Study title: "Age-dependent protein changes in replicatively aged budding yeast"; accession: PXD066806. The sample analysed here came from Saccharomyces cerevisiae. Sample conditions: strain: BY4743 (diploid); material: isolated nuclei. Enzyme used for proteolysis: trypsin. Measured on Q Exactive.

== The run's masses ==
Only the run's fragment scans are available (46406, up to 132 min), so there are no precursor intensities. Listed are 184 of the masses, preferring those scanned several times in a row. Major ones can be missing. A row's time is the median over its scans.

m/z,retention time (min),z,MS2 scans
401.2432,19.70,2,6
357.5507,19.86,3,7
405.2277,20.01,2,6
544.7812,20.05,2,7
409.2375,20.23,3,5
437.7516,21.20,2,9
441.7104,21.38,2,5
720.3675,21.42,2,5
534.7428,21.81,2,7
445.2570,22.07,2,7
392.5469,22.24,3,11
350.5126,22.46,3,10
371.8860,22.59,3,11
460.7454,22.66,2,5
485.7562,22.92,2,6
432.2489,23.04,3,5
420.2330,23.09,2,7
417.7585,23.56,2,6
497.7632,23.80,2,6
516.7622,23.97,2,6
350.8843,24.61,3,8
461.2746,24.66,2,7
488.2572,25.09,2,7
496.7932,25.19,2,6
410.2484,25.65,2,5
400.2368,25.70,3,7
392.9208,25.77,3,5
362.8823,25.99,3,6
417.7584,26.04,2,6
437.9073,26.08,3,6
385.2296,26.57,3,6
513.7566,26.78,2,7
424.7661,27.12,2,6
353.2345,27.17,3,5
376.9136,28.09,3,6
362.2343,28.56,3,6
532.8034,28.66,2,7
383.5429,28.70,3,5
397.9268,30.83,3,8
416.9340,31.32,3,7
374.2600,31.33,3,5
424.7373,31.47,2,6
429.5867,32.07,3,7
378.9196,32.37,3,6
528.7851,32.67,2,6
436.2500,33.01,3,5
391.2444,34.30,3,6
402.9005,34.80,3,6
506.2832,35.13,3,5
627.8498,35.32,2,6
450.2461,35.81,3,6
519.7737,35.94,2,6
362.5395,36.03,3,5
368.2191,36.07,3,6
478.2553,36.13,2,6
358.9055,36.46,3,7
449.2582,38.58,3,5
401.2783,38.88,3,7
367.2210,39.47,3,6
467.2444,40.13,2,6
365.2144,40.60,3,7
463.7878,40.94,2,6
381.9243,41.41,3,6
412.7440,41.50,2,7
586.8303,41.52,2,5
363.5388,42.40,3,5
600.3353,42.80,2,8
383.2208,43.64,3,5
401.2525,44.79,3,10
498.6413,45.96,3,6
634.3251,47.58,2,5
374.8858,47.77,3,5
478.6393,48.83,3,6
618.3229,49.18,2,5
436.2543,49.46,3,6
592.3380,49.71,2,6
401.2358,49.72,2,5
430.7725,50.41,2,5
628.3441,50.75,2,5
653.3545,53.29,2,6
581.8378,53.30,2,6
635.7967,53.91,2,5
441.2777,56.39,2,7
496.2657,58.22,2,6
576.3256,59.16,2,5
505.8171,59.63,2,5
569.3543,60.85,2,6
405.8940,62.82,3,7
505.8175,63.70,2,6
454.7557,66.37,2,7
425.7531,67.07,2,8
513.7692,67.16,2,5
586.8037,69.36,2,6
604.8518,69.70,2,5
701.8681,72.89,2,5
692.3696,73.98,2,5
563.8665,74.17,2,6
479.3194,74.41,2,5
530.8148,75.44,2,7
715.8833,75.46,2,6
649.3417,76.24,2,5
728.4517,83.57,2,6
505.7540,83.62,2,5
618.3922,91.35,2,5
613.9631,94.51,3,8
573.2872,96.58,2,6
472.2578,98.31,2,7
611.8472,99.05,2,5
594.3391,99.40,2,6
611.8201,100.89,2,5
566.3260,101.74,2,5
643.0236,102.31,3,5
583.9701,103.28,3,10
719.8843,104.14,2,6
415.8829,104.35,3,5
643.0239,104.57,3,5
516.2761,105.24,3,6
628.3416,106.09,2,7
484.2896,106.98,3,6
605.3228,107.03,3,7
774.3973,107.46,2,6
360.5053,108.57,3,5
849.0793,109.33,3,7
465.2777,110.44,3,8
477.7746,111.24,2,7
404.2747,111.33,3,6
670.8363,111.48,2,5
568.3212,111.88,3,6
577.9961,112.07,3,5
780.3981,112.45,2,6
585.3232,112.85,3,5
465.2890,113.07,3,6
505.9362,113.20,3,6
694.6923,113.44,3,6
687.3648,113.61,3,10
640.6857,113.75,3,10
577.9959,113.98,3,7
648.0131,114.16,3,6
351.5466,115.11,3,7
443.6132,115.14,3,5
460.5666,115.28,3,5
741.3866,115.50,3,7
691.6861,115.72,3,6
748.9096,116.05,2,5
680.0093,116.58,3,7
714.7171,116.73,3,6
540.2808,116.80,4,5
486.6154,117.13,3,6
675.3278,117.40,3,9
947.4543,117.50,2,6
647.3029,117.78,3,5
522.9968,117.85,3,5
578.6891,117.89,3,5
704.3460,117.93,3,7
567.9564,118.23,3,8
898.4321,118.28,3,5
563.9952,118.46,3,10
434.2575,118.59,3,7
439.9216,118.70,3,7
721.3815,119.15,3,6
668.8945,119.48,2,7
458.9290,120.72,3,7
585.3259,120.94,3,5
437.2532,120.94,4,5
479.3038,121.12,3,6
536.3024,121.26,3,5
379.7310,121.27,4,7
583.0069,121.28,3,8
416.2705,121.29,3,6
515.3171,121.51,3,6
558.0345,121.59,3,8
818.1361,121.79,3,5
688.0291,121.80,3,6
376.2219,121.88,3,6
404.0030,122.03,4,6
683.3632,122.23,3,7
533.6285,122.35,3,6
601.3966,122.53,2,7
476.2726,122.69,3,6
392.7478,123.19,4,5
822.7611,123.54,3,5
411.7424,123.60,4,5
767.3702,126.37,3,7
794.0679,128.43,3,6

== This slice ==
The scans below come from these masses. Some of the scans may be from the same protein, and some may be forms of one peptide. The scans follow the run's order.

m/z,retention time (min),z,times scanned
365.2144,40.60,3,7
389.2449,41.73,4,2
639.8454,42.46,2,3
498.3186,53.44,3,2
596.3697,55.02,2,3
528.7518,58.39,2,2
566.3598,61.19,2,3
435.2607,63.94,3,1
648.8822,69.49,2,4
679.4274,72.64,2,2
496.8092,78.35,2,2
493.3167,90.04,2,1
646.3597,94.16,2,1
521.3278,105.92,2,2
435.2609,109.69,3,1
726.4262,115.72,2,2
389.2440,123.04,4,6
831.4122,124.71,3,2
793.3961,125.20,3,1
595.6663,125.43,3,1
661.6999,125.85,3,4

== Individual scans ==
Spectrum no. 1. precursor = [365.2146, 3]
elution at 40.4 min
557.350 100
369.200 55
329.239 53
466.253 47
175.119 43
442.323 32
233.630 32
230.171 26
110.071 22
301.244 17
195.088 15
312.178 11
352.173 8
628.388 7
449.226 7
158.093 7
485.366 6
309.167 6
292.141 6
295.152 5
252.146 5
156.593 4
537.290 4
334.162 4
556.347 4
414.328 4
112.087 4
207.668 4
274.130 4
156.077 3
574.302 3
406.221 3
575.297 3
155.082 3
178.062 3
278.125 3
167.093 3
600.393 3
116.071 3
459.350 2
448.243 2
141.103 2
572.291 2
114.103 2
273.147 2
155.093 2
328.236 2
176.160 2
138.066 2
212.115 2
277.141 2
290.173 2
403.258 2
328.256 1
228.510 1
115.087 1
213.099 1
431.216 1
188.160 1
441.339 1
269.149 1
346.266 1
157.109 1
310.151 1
Candidate peptides:
1. [+229.1629]-VIDAPGHR [99%]
Protein: Elongation factor 1-alpha (TEF1, P02994)
Fragment matches:
  110.071 imm H
  112.087 imm R-17
  155.082 int. PG
  156.593 y2^2
  157.109 y1-18
  158.093 y1-17
  167.093 int. GH-28
  175.119 y1
  195.088 int. GH
  230.171 intact tag
  233.630 y4^2
  269.149 y5^2
  292.141 int. PGH
  295.152 y2-17
  301.244 a1
  312.178 y2
  329.239 b1
  352.173 y3-17
  369.200 y3
  414.328 a2
  442.323 b2
  448.243 y4-18
  449.226 y4-17
  466.253 y4
  537.290 y5
  557.350 b3
  600.393 a4
  628.388 b4

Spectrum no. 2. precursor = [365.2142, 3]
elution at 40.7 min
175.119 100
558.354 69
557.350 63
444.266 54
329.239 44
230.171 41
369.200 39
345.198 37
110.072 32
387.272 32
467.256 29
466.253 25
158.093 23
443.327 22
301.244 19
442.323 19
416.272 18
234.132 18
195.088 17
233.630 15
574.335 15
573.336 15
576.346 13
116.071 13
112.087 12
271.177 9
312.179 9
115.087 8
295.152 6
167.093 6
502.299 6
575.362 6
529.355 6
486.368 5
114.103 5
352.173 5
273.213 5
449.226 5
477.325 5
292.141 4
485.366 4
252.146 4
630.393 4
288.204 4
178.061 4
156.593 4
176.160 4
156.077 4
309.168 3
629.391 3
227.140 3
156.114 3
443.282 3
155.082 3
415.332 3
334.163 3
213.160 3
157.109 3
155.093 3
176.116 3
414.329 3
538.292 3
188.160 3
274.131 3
The same precursor as scan 1 and at about the same time. Shared peaks include that scan's b2, b3, y1, y2, y2^2, y3, y4 and y4^2.
Candidate peptides:
1. [+229.1629]-VIDAPGHR [99%]
Protein: Elongation factor 1-alpha (TEF1, P02994)
Fragment matches:
  110.072 imm H
  112.087 imm R-17
  155.082 int. PG
  156.593 y2^2
  157.109 y1-18
  158.093 y1-17
  167.093 int. GH-28
  175.119 y1
  195.088 int. GH
  230.171 intact tag
  233.630 y4^2
  292.141 int. PGH
  295.152 y2-17
  301.244 a1
  312.179 y2
  329.239 b1
  352.173 y3-17
  369.200 y3
  414.329 a2
  442.323 b2
  449.226 y4-17
  466.253 y4
  529.355 a3
  557.350 b3

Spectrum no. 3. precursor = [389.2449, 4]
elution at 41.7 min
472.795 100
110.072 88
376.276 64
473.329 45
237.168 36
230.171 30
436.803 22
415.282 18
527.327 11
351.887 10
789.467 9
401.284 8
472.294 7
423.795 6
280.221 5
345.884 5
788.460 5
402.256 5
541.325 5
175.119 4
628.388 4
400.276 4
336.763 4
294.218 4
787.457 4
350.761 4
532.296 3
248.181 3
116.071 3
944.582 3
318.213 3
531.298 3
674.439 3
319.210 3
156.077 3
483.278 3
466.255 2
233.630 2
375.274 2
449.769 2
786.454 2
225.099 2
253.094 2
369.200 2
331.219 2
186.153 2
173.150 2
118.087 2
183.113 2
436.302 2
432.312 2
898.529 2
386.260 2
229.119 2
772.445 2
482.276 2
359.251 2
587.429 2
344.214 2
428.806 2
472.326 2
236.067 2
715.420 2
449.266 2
Candidate peptides:
1. [+229.1629]-K[+229.1629]LEDHPK[+229.1629] [99%]
Protein: Elongation factor 1-alpha (TEF1, P02994)
Fragment matches:
  110.072 imm H
  225.099 int. DH-28
  230.171 intact tag
  237.168 y2^2
  253.094 int. DH
  294.218 b1^2
  350.761 b2^2
  359.251 y1-17
  376.276 y1
  415.282 b3^2
  472.795 b4^2
  473.329 y2
  541.325 b5^2
  587.429 b1
  944.582 b4

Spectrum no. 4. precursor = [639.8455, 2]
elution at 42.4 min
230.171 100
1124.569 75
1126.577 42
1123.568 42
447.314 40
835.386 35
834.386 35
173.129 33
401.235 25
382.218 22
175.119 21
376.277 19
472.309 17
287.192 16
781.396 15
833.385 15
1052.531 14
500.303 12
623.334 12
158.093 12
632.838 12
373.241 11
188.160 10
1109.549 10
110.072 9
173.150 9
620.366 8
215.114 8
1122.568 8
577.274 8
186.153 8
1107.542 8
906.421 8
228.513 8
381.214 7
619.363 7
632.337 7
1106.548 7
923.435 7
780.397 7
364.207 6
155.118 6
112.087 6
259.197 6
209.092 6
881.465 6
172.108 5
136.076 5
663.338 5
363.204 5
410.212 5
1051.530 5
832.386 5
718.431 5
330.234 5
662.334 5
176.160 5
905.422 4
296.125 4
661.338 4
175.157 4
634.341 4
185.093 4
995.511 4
Candidate peptides:
1. [+229.1629]-GNVC[+57.0215]GDAK[+229.1629] [99%]
Protein: Elongation factor 1-alpha (TEF1, P02994)
Fragment matches:
  230.171 intact tag
  259.197 a1
  287.192 b1
  373.241 a2
  376.277 y1
  401.235 b2
  447.314 y2
  472.309 a3
  500.303 b3
  619.363 y4
  832.386 b6

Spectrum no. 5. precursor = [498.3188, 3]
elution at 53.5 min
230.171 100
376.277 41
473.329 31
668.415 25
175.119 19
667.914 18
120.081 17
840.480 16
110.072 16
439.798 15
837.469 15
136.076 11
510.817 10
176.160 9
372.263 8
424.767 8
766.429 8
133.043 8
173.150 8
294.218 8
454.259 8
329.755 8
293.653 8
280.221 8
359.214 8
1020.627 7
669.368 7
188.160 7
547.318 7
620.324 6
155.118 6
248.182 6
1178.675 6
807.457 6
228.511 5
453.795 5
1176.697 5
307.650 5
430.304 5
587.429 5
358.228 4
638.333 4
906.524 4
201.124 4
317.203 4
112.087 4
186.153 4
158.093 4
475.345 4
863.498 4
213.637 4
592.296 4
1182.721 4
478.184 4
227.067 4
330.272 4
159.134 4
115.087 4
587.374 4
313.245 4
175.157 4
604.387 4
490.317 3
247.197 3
Candidate peptides:
1. [+229.1629]-K[+229.1629]VGYNPK[+229.1629] [99%]
Protein: Elongation factor 1-alpha (TEF1, P02994)
Fragment matches:
  136.076 imm Y
  230.171 intact tag
  294.218 b1^2
  372.263 b3^2
  376.277 y1
  453.795 b4^2
  473.329 y2
  510.817 b5^2
  587.374 y3
  587.429 b1
  807.457 y5
  906.524 y6
  1020.627 b5

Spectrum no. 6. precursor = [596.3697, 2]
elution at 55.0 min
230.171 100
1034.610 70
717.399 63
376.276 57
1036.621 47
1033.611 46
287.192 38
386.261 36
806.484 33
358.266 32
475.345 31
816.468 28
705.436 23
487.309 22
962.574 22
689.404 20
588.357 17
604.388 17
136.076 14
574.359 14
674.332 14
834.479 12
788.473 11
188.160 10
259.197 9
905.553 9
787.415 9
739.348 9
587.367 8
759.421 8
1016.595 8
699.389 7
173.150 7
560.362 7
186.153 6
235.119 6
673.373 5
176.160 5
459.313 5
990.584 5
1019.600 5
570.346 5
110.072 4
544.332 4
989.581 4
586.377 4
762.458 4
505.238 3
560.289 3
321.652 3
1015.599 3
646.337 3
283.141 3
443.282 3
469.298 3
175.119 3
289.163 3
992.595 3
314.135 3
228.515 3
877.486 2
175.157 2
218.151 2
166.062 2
Candidate peptides:
1. [+229.1629]-GVTTEVK[+229.1629] [99%]
Protein: Elongation factor 1-alpha (TEF1, P02994)
Fragment matches:
  230.171 intact tag
  259.197 a1
  287.192 b1
  358.266 a2
  376.276 y1
  386.261 b2
  459.313 a3
  469.298 b3-18
  475.345 y2
  487.309 b3
  560.362 a4
  570.346 b4-18
  586.377 y3-18
  587.367 precursor-18^2
  588.357 b4
  604.388 y3
  689.404 a5
  699.389 b5-18
  705.436 y4
  717.399 b5
  788.473 y5-18
  806.484 y5
  816.468 b6
  905.553 y6

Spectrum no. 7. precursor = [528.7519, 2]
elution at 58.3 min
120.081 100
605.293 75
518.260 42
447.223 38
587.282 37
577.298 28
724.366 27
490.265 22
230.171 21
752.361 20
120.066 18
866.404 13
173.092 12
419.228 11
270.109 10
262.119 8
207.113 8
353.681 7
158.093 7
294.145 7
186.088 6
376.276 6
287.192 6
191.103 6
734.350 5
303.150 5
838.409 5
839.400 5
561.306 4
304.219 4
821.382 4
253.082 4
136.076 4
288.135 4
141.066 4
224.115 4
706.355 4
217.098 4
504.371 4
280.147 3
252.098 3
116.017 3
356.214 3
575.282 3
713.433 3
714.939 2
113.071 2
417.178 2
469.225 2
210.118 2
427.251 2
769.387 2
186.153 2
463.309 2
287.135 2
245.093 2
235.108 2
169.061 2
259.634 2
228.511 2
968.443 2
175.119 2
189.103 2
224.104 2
Candidate peptides:
1. [+229.1629]-GC[+57.0215]ASFNAT [99%]
Protein: Elongation factor 1-alpha (TEF1, P02994)
Fragment matches:
  120.066 y1
  120.081 imm F
  158.093 int. NA-28
  173.092 y2-18
  186.088 int. NA
  191.103 y2
  207.113 int. SF-28
  217.098 int. SF-18
  230.171 intact tag
  235.108 int. SF
  262.119 int. FN
  287.135 y3-18
  287.192 b1
  419.228 a2
  447.223 b2
  490.265 a3
  518.260 b3
  577.298 a4
  587.282 b4-18
  605.293 b4
  724.366 a5
  734.350 b5-18
  752.361 b5
  838.409 a6
  866.404 b6

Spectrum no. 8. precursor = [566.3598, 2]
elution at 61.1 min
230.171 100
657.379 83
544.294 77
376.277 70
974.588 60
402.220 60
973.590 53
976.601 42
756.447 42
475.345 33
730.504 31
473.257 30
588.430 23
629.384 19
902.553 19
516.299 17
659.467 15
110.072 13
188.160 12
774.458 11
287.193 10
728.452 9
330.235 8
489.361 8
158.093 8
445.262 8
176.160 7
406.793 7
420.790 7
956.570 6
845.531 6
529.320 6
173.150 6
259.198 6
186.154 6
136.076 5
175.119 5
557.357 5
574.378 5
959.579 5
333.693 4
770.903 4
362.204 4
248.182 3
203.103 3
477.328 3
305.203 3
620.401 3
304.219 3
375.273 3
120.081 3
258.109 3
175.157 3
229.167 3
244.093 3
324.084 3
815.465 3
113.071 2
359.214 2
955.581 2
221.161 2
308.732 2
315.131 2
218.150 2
Candidate peptides:
1. [+229.1629]-GDAALVK[+229.1629] [99%]
Protein: Elongation factor 1-alpha (TEF1, P02994)
Fragment matches:
  230.171 intact tag
  258.109 int. DAA
  259.198 a1
  287.193 b1
  330.235 y4^2
  376.277 y1
  402.220 b2
  445.262 a3
  473.257 b3
  475.345 y2
  516.299 a4
  544.294 b4
  557.357 precursor-18^2
  588.430 y3
  629.384 a5
  657.379 b5
  659.467 y4
  728.452 a6
  730.504 y5
  756.447 b6
  845.531 y6

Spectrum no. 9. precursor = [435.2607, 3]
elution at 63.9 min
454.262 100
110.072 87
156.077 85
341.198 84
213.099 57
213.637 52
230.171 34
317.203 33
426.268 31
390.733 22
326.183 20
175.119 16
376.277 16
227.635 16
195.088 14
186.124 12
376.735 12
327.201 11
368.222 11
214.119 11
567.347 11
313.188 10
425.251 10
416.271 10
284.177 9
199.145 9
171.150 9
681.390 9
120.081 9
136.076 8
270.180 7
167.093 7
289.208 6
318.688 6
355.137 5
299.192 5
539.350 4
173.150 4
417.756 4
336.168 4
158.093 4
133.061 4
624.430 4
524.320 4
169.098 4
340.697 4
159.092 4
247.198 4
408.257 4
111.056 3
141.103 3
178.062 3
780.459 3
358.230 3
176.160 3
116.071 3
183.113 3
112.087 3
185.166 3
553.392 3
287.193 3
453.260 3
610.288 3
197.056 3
Candidate peptides:
1. [+229.1629]-SHINVVVIGH [99%]
Protein: Elongation factor 1-alpha (TEF1, P02994)
Fragment matches:
  110.072 imm H
  156.077 y1
  171.150 int. VV-28
  186.124 int. NV-28
  195.088 y2-18
  199.145 int. VV
  213.099 y2
  214.119 int. NV
  227.635 b2^2
  230.171 intact tag
  270.180 int. VIG
  284.177 b3^2
  289.208 a1
  313.188 int. NVV
  317.203 b1
  326.183 y3
  327.201 int. INV
  341.198 b4^2
  390.733 b5^2
  425.251 y4
  426.268 a2
  454.262 b2
  524.320 y5
  539.350 a3
  567.347 b3
  681.390 b4
  780.459 b5

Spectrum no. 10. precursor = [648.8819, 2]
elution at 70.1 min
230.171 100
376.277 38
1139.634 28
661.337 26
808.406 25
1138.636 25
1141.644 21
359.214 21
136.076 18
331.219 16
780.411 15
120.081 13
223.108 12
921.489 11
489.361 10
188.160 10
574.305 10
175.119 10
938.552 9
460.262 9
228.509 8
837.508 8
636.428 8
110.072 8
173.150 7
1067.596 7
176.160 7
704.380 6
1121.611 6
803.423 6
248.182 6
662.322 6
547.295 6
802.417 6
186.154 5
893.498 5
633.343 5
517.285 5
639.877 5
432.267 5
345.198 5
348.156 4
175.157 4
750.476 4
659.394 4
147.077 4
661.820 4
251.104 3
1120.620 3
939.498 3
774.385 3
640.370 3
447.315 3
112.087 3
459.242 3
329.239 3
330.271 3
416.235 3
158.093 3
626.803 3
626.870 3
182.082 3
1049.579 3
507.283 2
Candidate peptides:
1. [+229.1629]-ETSNFIK[+229.1629] [99%]
Protein: Elongation factor 1-alpha (TEF1, P02994)
Fragment matches:
  120.081 imm F
  230.171 intact tag
  331.219 a1
  359.214 b1
  376.277 y1
  432.267 a2
  460.262 b2
  489.361 y2
  547.295 b3
  633.343 a4
  636.428 y3
  639.877 precursor-18^2
  640.370 precursor-17^2
  661.337 b4
  750.476 y4
  780.411 a5
  808.406 b5
  837.508 y5
  893.498 a6
  921.489 b6
  938.552 y6

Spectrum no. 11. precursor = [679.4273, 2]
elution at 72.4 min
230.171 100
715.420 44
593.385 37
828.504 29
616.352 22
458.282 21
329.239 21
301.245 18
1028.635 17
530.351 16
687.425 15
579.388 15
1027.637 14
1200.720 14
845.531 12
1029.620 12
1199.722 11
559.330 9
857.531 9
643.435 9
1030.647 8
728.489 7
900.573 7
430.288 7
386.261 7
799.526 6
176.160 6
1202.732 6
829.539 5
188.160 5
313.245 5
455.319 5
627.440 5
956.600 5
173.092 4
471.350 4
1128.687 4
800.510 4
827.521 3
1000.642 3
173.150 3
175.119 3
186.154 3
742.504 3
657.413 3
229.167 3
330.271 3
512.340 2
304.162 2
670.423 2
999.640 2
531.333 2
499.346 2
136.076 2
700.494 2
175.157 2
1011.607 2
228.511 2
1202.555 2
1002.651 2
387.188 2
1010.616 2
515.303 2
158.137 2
Candidate peptides:
1. [+229.1629]-VETGVIK[+229.1629]PG [99%]
Protein: Elongation factor 1-alpha (TEF1, P02994)
Fragment matches:
  173.092 y2
  230.171 intact tag
  301.245 a1
  329.239 b1
  387.188 int. ETGV
  430.288 a2
  455.319 int. K[+229.1629]P
  458.282 b2
  471.350 int. IK[+229.1629]
  512.340 y3-18
  530.351 y3
  531.333 a3
  559.330 b3
  593.385 b7^2
  616.352 b4
  627.440 int. GVIK[+229.1629]
  643.435 y4
  670.423 precursor-18^2
  687.425 a5
  715.420 b5
  742.504 y5
  799.526 y6
  800.510 a6
  828.504 b6
  900.573 y7
  1011.607 y8-18
  1029.620 y8

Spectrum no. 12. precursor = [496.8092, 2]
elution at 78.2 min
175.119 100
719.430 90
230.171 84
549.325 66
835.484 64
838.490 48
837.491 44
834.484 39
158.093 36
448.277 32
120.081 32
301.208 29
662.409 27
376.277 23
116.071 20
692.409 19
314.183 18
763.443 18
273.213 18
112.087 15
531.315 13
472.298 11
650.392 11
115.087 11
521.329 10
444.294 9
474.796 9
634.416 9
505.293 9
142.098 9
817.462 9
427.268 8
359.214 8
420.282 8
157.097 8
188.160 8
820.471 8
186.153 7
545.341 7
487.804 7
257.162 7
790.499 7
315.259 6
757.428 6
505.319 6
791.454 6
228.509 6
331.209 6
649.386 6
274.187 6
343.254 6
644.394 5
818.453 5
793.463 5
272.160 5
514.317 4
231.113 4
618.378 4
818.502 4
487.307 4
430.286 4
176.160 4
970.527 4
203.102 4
Candidate peptides:
1. [+229.1629]-AFTLGVR [99%]
Protein: Elongation factor 1-alpha (TEF1, P02994)
Fragment matches:
  112.087 imm R-17
  120.081 imm F
  157.097 int. GV
  158.093 y1-17
  175.119 y1
  230.171 intact tag
  257.162 y2-17
  272.160 int. TLG
  273.213 a1
  274.187 y2
  301.208 b1
  314.183 y3-17
  331.209 y3
  420.282 a2
  427.268 y4-17
  444.294 y4
  448.277 b2
  487.804 precursor-18^2
  521.329 a3
  531.315 b3-18
  545.341 y5
  549.325 b3
  634.416 a4
  644.394 b4-18
  662.409 b4
  692.409 y6
  719.430 b5
  790.499 a6
  818.502 b6

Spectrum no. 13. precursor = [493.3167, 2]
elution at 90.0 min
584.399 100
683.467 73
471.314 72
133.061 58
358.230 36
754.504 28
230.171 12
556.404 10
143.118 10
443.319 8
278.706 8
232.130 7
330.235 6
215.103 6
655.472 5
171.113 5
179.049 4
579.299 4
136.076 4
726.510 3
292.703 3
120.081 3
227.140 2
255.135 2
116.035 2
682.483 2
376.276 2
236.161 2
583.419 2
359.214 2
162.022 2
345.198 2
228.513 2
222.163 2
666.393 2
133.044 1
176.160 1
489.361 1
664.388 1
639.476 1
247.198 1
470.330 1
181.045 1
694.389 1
Candidate peptides:
1. [+229.1629]-QLIVAVN [99%]
Protein: Elongation factor 1-alpha (TEF1, P02994)
Fragment matches:
  116.035 y1-17
  133.061 y1
  143.118 int. VA-28
  171.113 int. VA
  215.103 y2-17
  230.171 intact tag
  232.130 y2
  330.235 a1
  358.230 b1
  443.319 a2
  471.314 b2
  556.404 a3
  584.399 b3
  655.472 a4
  683.467 b4
  726.510 a5
  754.504 b5

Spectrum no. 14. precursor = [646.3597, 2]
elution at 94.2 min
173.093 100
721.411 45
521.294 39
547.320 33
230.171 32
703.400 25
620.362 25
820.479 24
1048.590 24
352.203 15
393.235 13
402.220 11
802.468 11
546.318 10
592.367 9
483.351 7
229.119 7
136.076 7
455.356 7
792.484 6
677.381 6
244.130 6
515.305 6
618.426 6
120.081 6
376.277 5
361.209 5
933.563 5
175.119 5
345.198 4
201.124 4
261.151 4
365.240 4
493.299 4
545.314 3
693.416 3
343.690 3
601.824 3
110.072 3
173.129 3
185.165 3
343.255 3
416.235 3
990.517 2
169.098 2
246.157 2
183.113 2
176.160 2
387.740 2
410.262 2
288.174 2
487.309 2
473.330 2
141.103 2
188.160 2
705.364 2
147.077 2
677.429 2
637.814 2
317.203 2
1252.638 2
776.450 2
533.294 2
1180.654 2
Candidate peptides:
1. [+229.1629]-YQVTVIDAPG [99%]
Protein: Elongation factor 1-alpha (TEF1, P02994)
Fragment matches:
  136.076 imm Y
  141.103 int. AP-28
  169.098 int. AP
  173.093 y2
  173.129 int. VT-28
  183.113 int. VT-18
  201.124 int. VT
  229.119 int. ID
  230.171 intact tag
  244.130 y3
  365.240 a1
  393.235 b1
  493.299 a2
  521.294 b2
  592.367 a3
  620.362 b3
  693.416 a4
  703.400 b4-18
  721.411 b4
  792.484 a5
  802.468 b5-18
  820.479 b5
  933.563 b6
  1048.590 b7

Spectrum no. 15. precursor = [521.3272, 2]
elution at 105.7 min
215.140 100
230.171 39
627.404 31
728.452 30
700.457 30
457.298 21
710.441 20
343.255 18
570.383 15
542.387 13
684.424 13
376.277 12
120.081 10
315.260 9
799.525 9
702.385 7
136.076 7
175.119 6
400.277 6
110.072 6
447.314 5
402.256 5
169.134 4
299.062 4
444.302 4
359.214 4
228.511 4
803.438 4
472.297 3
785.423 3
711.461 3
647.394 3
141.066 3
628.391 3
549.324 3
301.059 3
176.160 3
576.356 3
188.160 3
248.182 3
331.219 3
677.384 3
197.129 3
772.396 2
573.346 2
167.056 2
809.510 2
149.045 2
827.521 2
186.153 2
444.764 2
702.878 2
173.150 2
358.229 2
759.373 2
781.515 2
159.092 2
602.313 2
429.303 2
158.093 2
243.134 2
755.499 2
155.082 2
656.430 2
Candidate peptides:
1. [+229.1629]-IGGIGTVPV [99%]
Protein: Elongation factor 1-alpha (TEF1, P02994)
Fragment matches:
  197.129 y2-18
  215.140 y2
  230.171 intact tag
  315.260 a1
  343.255 b1
  400.277 b2
  429.303 a3
  457.298 b3
  542.387 a4
  570.383 b4
  627.404 b5
  700.457 a6
  710.441 b6-18
  728.452 b6
  799.525 a7
  809.510 b7-18
  827.521 b7

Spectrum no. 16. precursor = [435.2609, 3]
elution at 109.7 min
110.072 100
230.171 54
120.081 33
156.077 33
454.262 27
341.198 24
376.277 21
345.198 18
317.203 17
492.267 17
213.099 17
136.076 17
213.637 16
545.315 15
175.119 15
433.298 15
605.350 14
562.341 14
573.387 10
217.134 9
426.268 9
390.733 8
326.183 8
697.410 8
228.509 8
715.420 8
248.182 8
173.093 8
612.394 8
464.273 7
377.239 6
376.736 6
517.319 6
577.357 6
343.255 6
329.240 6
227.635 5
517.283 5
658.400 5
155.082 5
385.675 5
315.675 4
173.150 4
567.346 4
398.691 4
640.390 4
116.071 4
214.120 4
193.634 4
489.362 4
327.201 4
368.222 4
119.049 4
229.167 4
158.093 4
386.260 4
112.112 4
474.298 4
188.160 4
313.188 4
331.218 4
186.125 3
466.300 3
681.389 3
The same precursor as scan 9, but 46 min later. Shared peaks include scan 9's b2^2, b3, b4, b4^2, b5^2, y1, y2 and y3.
Candidate peptides:
1. [+229.1629]-SHINVVVIGH [99%]
Protein: Elongation factor 1-alpha (TEF1, P02994)
Fragment matches:
  110.072 imm H
  156.077 y1
  213.099 y2
  227.635 b2^2
  230.171 intact tag
  313.188 int. NVV
  317.203 b1
  326.183 y3
  327.201 int. INV
  341.198 b4^2
  390.733 b5^2
  426.268 a2
  454.262 b2
  567.346 b3
  681.389 b4

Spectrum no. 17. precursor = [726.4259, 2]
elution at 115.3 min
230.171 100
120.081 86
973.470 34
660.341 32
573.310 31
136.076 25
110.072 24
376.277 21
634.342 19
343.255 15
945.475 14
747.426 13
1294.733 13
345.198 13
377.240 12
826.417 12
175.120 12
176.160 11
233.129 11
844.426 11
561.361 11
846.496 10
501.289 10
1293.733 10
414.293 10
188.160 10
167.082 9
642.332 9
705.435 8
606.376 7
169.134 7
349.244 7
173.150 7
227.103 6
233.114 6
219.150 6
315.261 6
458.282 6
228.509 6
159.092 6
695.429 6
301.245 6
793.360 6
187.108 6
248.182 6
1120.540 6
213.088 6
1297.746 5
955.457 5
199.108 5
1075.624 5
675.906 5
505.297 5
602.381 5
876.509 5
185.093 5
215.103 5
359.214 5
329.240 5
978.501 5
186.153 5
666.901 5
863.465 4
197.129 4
Candidate peptides:
1. [+229.1629]-FQEIVK[+229.1629]ET [90%]
Protein: Elongation factor 1-alpha (TEF1, P02994)
Fragment matches:
  120.081 imm F
  230.171 intact tag
  349.244 a1
  377.240 b1
  505.297 b2
  602.381 b6^2
  634.342 b3
  666.901 b7^2
  705.435 y4
  747.426 b4
  846.496 b5
  1075.624 y7

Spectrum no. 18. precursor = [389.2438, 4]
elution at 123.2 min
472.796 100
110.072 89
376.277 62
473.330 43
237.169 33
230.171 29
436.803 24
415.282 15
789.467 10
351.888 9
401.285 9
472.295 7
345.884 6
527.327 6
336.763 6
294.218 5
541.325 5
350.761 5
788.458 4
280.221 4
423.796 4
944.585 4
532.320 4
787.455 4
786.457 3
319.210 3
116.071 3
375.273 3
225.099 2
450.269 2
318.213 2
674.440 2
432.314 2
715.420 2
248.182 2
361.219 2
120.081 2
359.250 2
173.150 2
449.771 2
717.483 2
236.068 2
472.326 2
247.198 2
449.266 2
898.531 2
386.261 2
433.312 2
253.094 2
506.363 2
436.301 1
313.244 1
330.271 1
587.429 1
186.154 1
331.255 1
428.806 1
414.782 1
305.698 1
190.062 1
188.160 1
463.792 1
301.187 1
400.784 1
Same precursor as scan 3, but 82 min later. Recurring here: scan 3's b2^2, b3^2, b4, b4^2, b5^2, y1, y2 and y2^2.
Candidate peptides:
1. [+229.1629]-K[+229.1629]LEDHPK[+229.1629] [99%]
Protein: Elongation factor 1-alpha (TEF1, P02994)
Fragment matches:
  110.072 imm H
  225.099 int. DH-28
  230.171 intact tag
  237.169 y2^2
  253.094 int. DH
  294.218 b1^2
  305.698 y3^2
  350.761 b2^2
  359.250 y1-17
  361.219 b5^3
  376.277 y1
  415.282 b3^2
  463.792 b4-18^2
  472.796 b4^2
  473.330 y2
  532.320 b5-18^2
  541.325 b5^2
  587.429 b1
  944.585 b4

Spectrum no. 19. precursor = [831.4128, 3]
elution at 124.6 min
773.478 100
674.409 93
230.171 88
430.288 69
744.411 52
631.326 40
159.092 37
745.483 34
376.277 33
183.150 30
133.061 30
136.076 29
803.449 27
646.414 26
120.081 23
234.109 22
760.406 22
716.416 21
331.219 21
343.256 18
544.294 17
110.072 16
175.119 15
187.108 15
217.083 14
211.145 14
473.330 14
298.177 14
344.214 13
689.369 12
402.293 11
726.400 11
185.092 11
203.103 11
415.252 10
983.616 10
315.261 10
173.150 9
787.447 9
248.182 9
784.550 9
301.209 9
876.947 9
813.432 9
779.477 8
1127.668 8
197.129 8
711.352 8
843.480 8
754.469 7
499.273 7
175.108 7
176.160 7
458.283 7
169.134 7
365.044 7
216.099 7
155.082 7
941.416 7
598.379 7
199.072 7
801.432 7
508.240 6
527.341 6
Candidate peptides:
1. [+229.1629]-TVPFVPISGWNGDNMIEATTN [90%]
Protein: Elongation factor 1-alpha (TEF1, P02994)
Fragment matches:
  120.081 imm F
  133.061 y1
  159.092 imm W
  216.099 y2-18
  217.083 y2-17
  230.171 intact tag
  234.109 y2
  298.177 int. PIS
  331.219 b1
  402.293 a2
  430.288 b2
  527.341 b3
  646.414 a4
  674.409 b4
  745.483 a5
  773.478 b5
  983.616 b7
  1127.668 b9

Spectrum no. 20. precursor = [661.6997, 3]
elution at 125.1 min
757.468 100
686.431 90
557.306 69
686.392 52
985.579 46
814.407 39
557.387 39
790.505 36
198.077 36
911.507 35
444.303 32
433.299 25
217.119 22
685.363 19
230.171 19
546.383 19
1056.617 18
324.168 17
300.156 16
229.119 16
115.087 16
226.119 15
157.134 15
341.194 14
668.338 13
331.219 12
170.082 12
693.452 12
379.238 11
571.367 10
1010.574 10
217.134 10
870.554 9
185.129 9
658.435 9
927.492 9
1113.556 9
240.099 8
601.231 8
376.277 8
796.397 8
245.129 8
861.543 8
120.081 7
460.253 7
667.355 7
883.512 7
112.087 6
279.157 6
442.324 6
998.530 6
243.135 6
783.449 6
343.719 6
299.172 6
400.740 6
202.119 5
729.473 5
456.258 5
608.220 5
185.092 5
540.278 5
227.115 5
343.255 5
Candidate peptides:
1. [+229.1629]-TLLEAIDAIEQPSRPT [99%]
Protein: Elongation factor 1-alpha (TEF1, P02994)
Fragment matches:
  112.087 imm R-17
  157.134 int. AI-28
  185.092 int. PS
  185.129 int. AI
  217.119 y2
  226.119 int. QP
  229.119 int. ID
  230.171 intact tag
  243.135 int. LE
  279.157 y5^2
  300.156 int. AID
  331.219 b1
  341.194 int. PSR
  444.303 b2
  460.253 y4
  540.278 y5-17
  557.306 y5
  557.387 b3
  658.435 a4
  667.355 y6-18
  668.338 y6-17
  685.363 y6
  686.431 b4
  729.473 a5
  757.468 b5
  796.397 y7-18
  814.407 y7
  870.554 b6
  927.492 y8
  985.579 b7
  998.530 y9
  1056.617 b8
  1113.556 y10

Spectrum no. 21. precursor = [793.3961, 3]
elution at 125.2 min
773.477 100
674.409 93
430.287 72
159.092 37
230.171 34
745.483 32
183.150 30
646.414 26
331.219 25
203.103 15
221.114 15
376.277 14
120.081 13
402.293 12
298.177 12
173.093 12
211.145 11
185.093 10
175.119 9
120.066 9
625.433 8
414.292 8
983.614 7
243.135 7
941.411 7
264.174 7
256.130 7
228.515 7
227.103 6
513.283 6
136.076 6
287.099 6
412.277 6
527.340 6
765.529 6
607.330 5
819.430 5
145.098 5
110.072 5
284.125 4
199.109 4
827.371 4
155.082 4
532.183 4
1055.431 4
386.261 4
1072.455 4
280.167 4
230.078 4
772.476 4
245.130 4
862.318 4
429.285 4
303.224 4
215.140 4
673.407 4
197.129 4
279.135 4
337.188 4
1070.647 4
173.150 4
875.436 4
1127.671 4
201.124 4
Against scan 19, this peptide measures about 114.05 Da lighter. The peaks in common include that scan's b1, b2, b3, b4, b5, b7 and b9.
Candidate peptides:
1. [+229.1629]-TVPFVPISGWNGDNMIEATT [99%]
Protein: Elongation factor 1-alpha (TEF1, P02994)
Fragment matches:
  120.066 y1
  120.081 imm F
  145.098 int. AT-28
  155.082 int. AT-18
  159.092 imm W
  173.093 int. AT
  183.150 int. PI-28
  197.129 int. VP
  201.124 int. IS
  203.103 y2-18
  211.145 int. PI
  215.140 int. IE-28
  221.114 y2
  230.078 int. DN
  230.171 intact tag
  243.135 int. IE
  245.130 int. PF
  280.167 int. PIS-18
  287.099 int. NGD
  298.177 int. PIS
  303.224 a1
  331.219 b1
  402.293 a2
  412.277 b2-18
  430.287 b2
  527.340 b3
  646.414 a4
  674.409 b4
  745.483 a5
  773.477 b5
  983.614 b7
  1070.647 b8
  1127.671 b9

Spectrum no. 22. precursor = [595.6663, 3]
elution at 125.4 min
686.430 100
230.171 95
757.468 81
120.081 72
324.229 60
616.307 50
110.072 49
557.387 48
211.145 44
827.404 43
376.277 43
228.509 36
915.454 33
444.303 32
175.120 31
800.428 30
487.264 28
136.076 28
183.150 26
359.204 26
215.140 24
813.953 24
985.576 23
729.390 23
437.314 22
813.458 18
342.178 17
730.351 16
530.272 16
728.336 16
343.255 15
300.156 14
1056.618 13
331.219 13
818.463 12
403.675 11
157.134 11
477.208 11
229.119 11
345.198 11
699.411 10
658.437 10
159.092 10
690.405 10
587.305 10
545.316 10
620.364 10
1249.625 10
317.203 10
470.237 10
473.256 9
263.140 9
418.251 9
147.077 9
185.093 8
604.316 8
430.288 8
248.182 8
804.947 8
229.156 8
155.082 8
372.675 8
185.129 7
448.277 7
Relative to scan 20, the neutral mass is about 198.10 Da lighter. Shared peaks include scan 20's b1, b2, b3, b4, b5, b7 and b8. Moved by the same mass: that scan's y5 to 359.204 (y3 here), y6 to 487.264 (y4 here), y7 to 616.307 (y5 here), y8 to 729.390 (y6 here), y9 to 800.428 (y7 here).
Candidate peptides:
1. [+229.1629]-TLLEAIDAIEQPSR [99%]
Protein: Elongation factor 1-alpha (TEF1, P02994)
Fragment matches:
  175.120 y1
  230.171 intact tag
  300.156 int. AID
  331.219 b1
  342.178 y3-17
  359.204 y3
  444.303 b2
  470.237 y4-17
  487.264 y4
  557.387 b3
  616.307 y5
  658.437 a4
  686.430 b4
  729.390 y6
  757.468 b5
  800.428 y7
  915.454 y8
  985.576 b7
  1056.618 b8

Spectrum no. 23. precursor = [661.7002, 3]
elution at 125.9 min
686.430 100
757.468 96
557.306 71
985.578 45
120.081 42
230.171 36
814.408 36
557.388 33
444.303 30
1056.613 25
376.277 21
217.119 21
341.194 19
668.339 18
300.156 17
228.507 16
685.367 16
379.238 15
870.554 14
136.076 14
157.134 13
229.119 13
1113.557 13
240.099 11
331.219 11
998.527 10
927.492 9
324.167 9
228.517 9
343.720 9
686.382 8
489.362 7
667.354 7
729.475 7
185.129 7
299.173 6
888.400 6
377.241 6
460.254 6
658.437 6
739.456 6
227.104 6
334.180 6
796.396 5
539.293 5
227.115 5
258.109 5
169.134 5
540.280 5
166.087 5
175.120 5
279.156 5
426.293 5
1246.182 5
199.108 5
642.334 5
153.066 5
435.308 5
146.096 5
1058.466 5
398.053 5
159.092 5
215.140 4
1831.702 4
Same precursor as scan 20. The peaks in common include that scan's y4, y5, y5^2, y6, y7, y8, y9 and y10.
Candidate peptides:
1. [+229.1629]-TLLEAIDAIEQPSRPT [99%]
Protein: Elongation factor 1-alpha (TEF1, P02994)
Fragment matches:
  157.134 int. AI-28
  185.129 int. AI
  199.108 y2-18
  217.119 y2
  229.119 int. ID
  230.171 intact tag
  240.099 int. EQ-18
  258.109 int. EQ
  279.156 y5^2
  300.156 int. AID
  331.219 b1
  334.180 y6-18^2
  341.194 int. PSR
  426.293 b2-18
  444.303 b2
  460.254 y4
  539.293 y5-18
  540.280 y5-17
  557.306 y5
  557.388 b3
  658.437 a4
  667.354 y6-18
  668.339 y6-17
  685.367 y6
  686.430 b4
  729.475 a5
  739.456 b5-18
  757.468 b5
  796.396 y7-18
  814.408 y7
  870.554 b6
  927.492 y8
  985.578 b7
  998.527 y9
  1056.613 b8
  1113.557 y10

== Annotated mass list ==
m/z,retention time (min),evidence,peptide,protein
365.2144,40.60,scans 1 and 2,[+229.1629]-VIDAPGHR,TEF1
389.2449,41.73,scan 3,[+229.1629]-K[+229.1629]LEDHPK[+229.1629],TEF1
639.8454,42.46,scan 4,[+229.1629]-GNVC[+57.0215]GDAK[+229.1629],TEF1
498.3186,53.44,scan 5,[+229.1629]-K[+229.1629]VGYNPK[+229.1629],TEF1
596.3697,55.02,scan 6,[+229.1629]-GVTTEVK[+229.1629],TEF1
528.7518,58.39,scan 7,[+229.1629]-GC[+57.0215]ASFNAT,TEF1
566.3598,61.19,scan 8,[+229.1629]-GDAALVK[+229.1629],TEF1
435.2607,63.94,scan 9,[+229.1629]-SHINVVVIGH,TEF1
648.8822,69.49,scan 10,[+229.1629]-ETSNFIK[+229.1629],TEF1
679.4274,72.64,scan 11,[+229.1629]-VETGVIK[+229.1629]PG,TEF1
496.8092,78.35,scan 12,[+229.1629]-AFTLGVR,TEF1
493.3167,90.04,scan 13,[+229.1629]-QLIVAVN,TEF1
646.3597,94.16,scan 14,[+229.1629]-YQVTVIDAPG,TEF1
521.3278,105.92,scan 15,[+229.1629]-IGGIGTVPV,TEF1
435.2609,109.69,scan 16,[+229.1629]-SHINVVVIGH,TEF1
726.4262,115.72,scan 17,[+229.1629]-FQEIVK[+229.1629]ET,TEF1
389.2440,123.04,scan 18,[+229.1629]-K[+229.1629]LEDHPK[+229.1629],TEF1
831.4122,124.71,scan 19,[+229.1629]-TVPFVPISGWNGDNMIEATTN,TEF1
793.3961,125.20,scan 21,[+229.1629]-TVPFVPISGWNGDNMIEATT,TEF1
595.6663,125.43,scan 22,[+229.1629]-TLLEAIDAIEQPSR,TEF1
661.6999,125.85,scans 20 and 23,[+229.1629]-TLLEAIDAIEQPSRPT,TEF1

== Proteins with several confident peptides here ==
- Scans 1, 2, 3, 4, 5, 6, 7, 8, 9, 10, 11, 12, 13, 14, 15, 16, 17, 18, 19, 20, 21, 22 and 23: 19 peptides of Elongation factor 1-alpha (TEF1, P02994). These scans cover residues 6-15, 85-96, 140-153, 165-205, 225-240, 254-262, 265-273, 282-288, 321-328, 334-341, 384-390 and 395-401 of its 458 residues.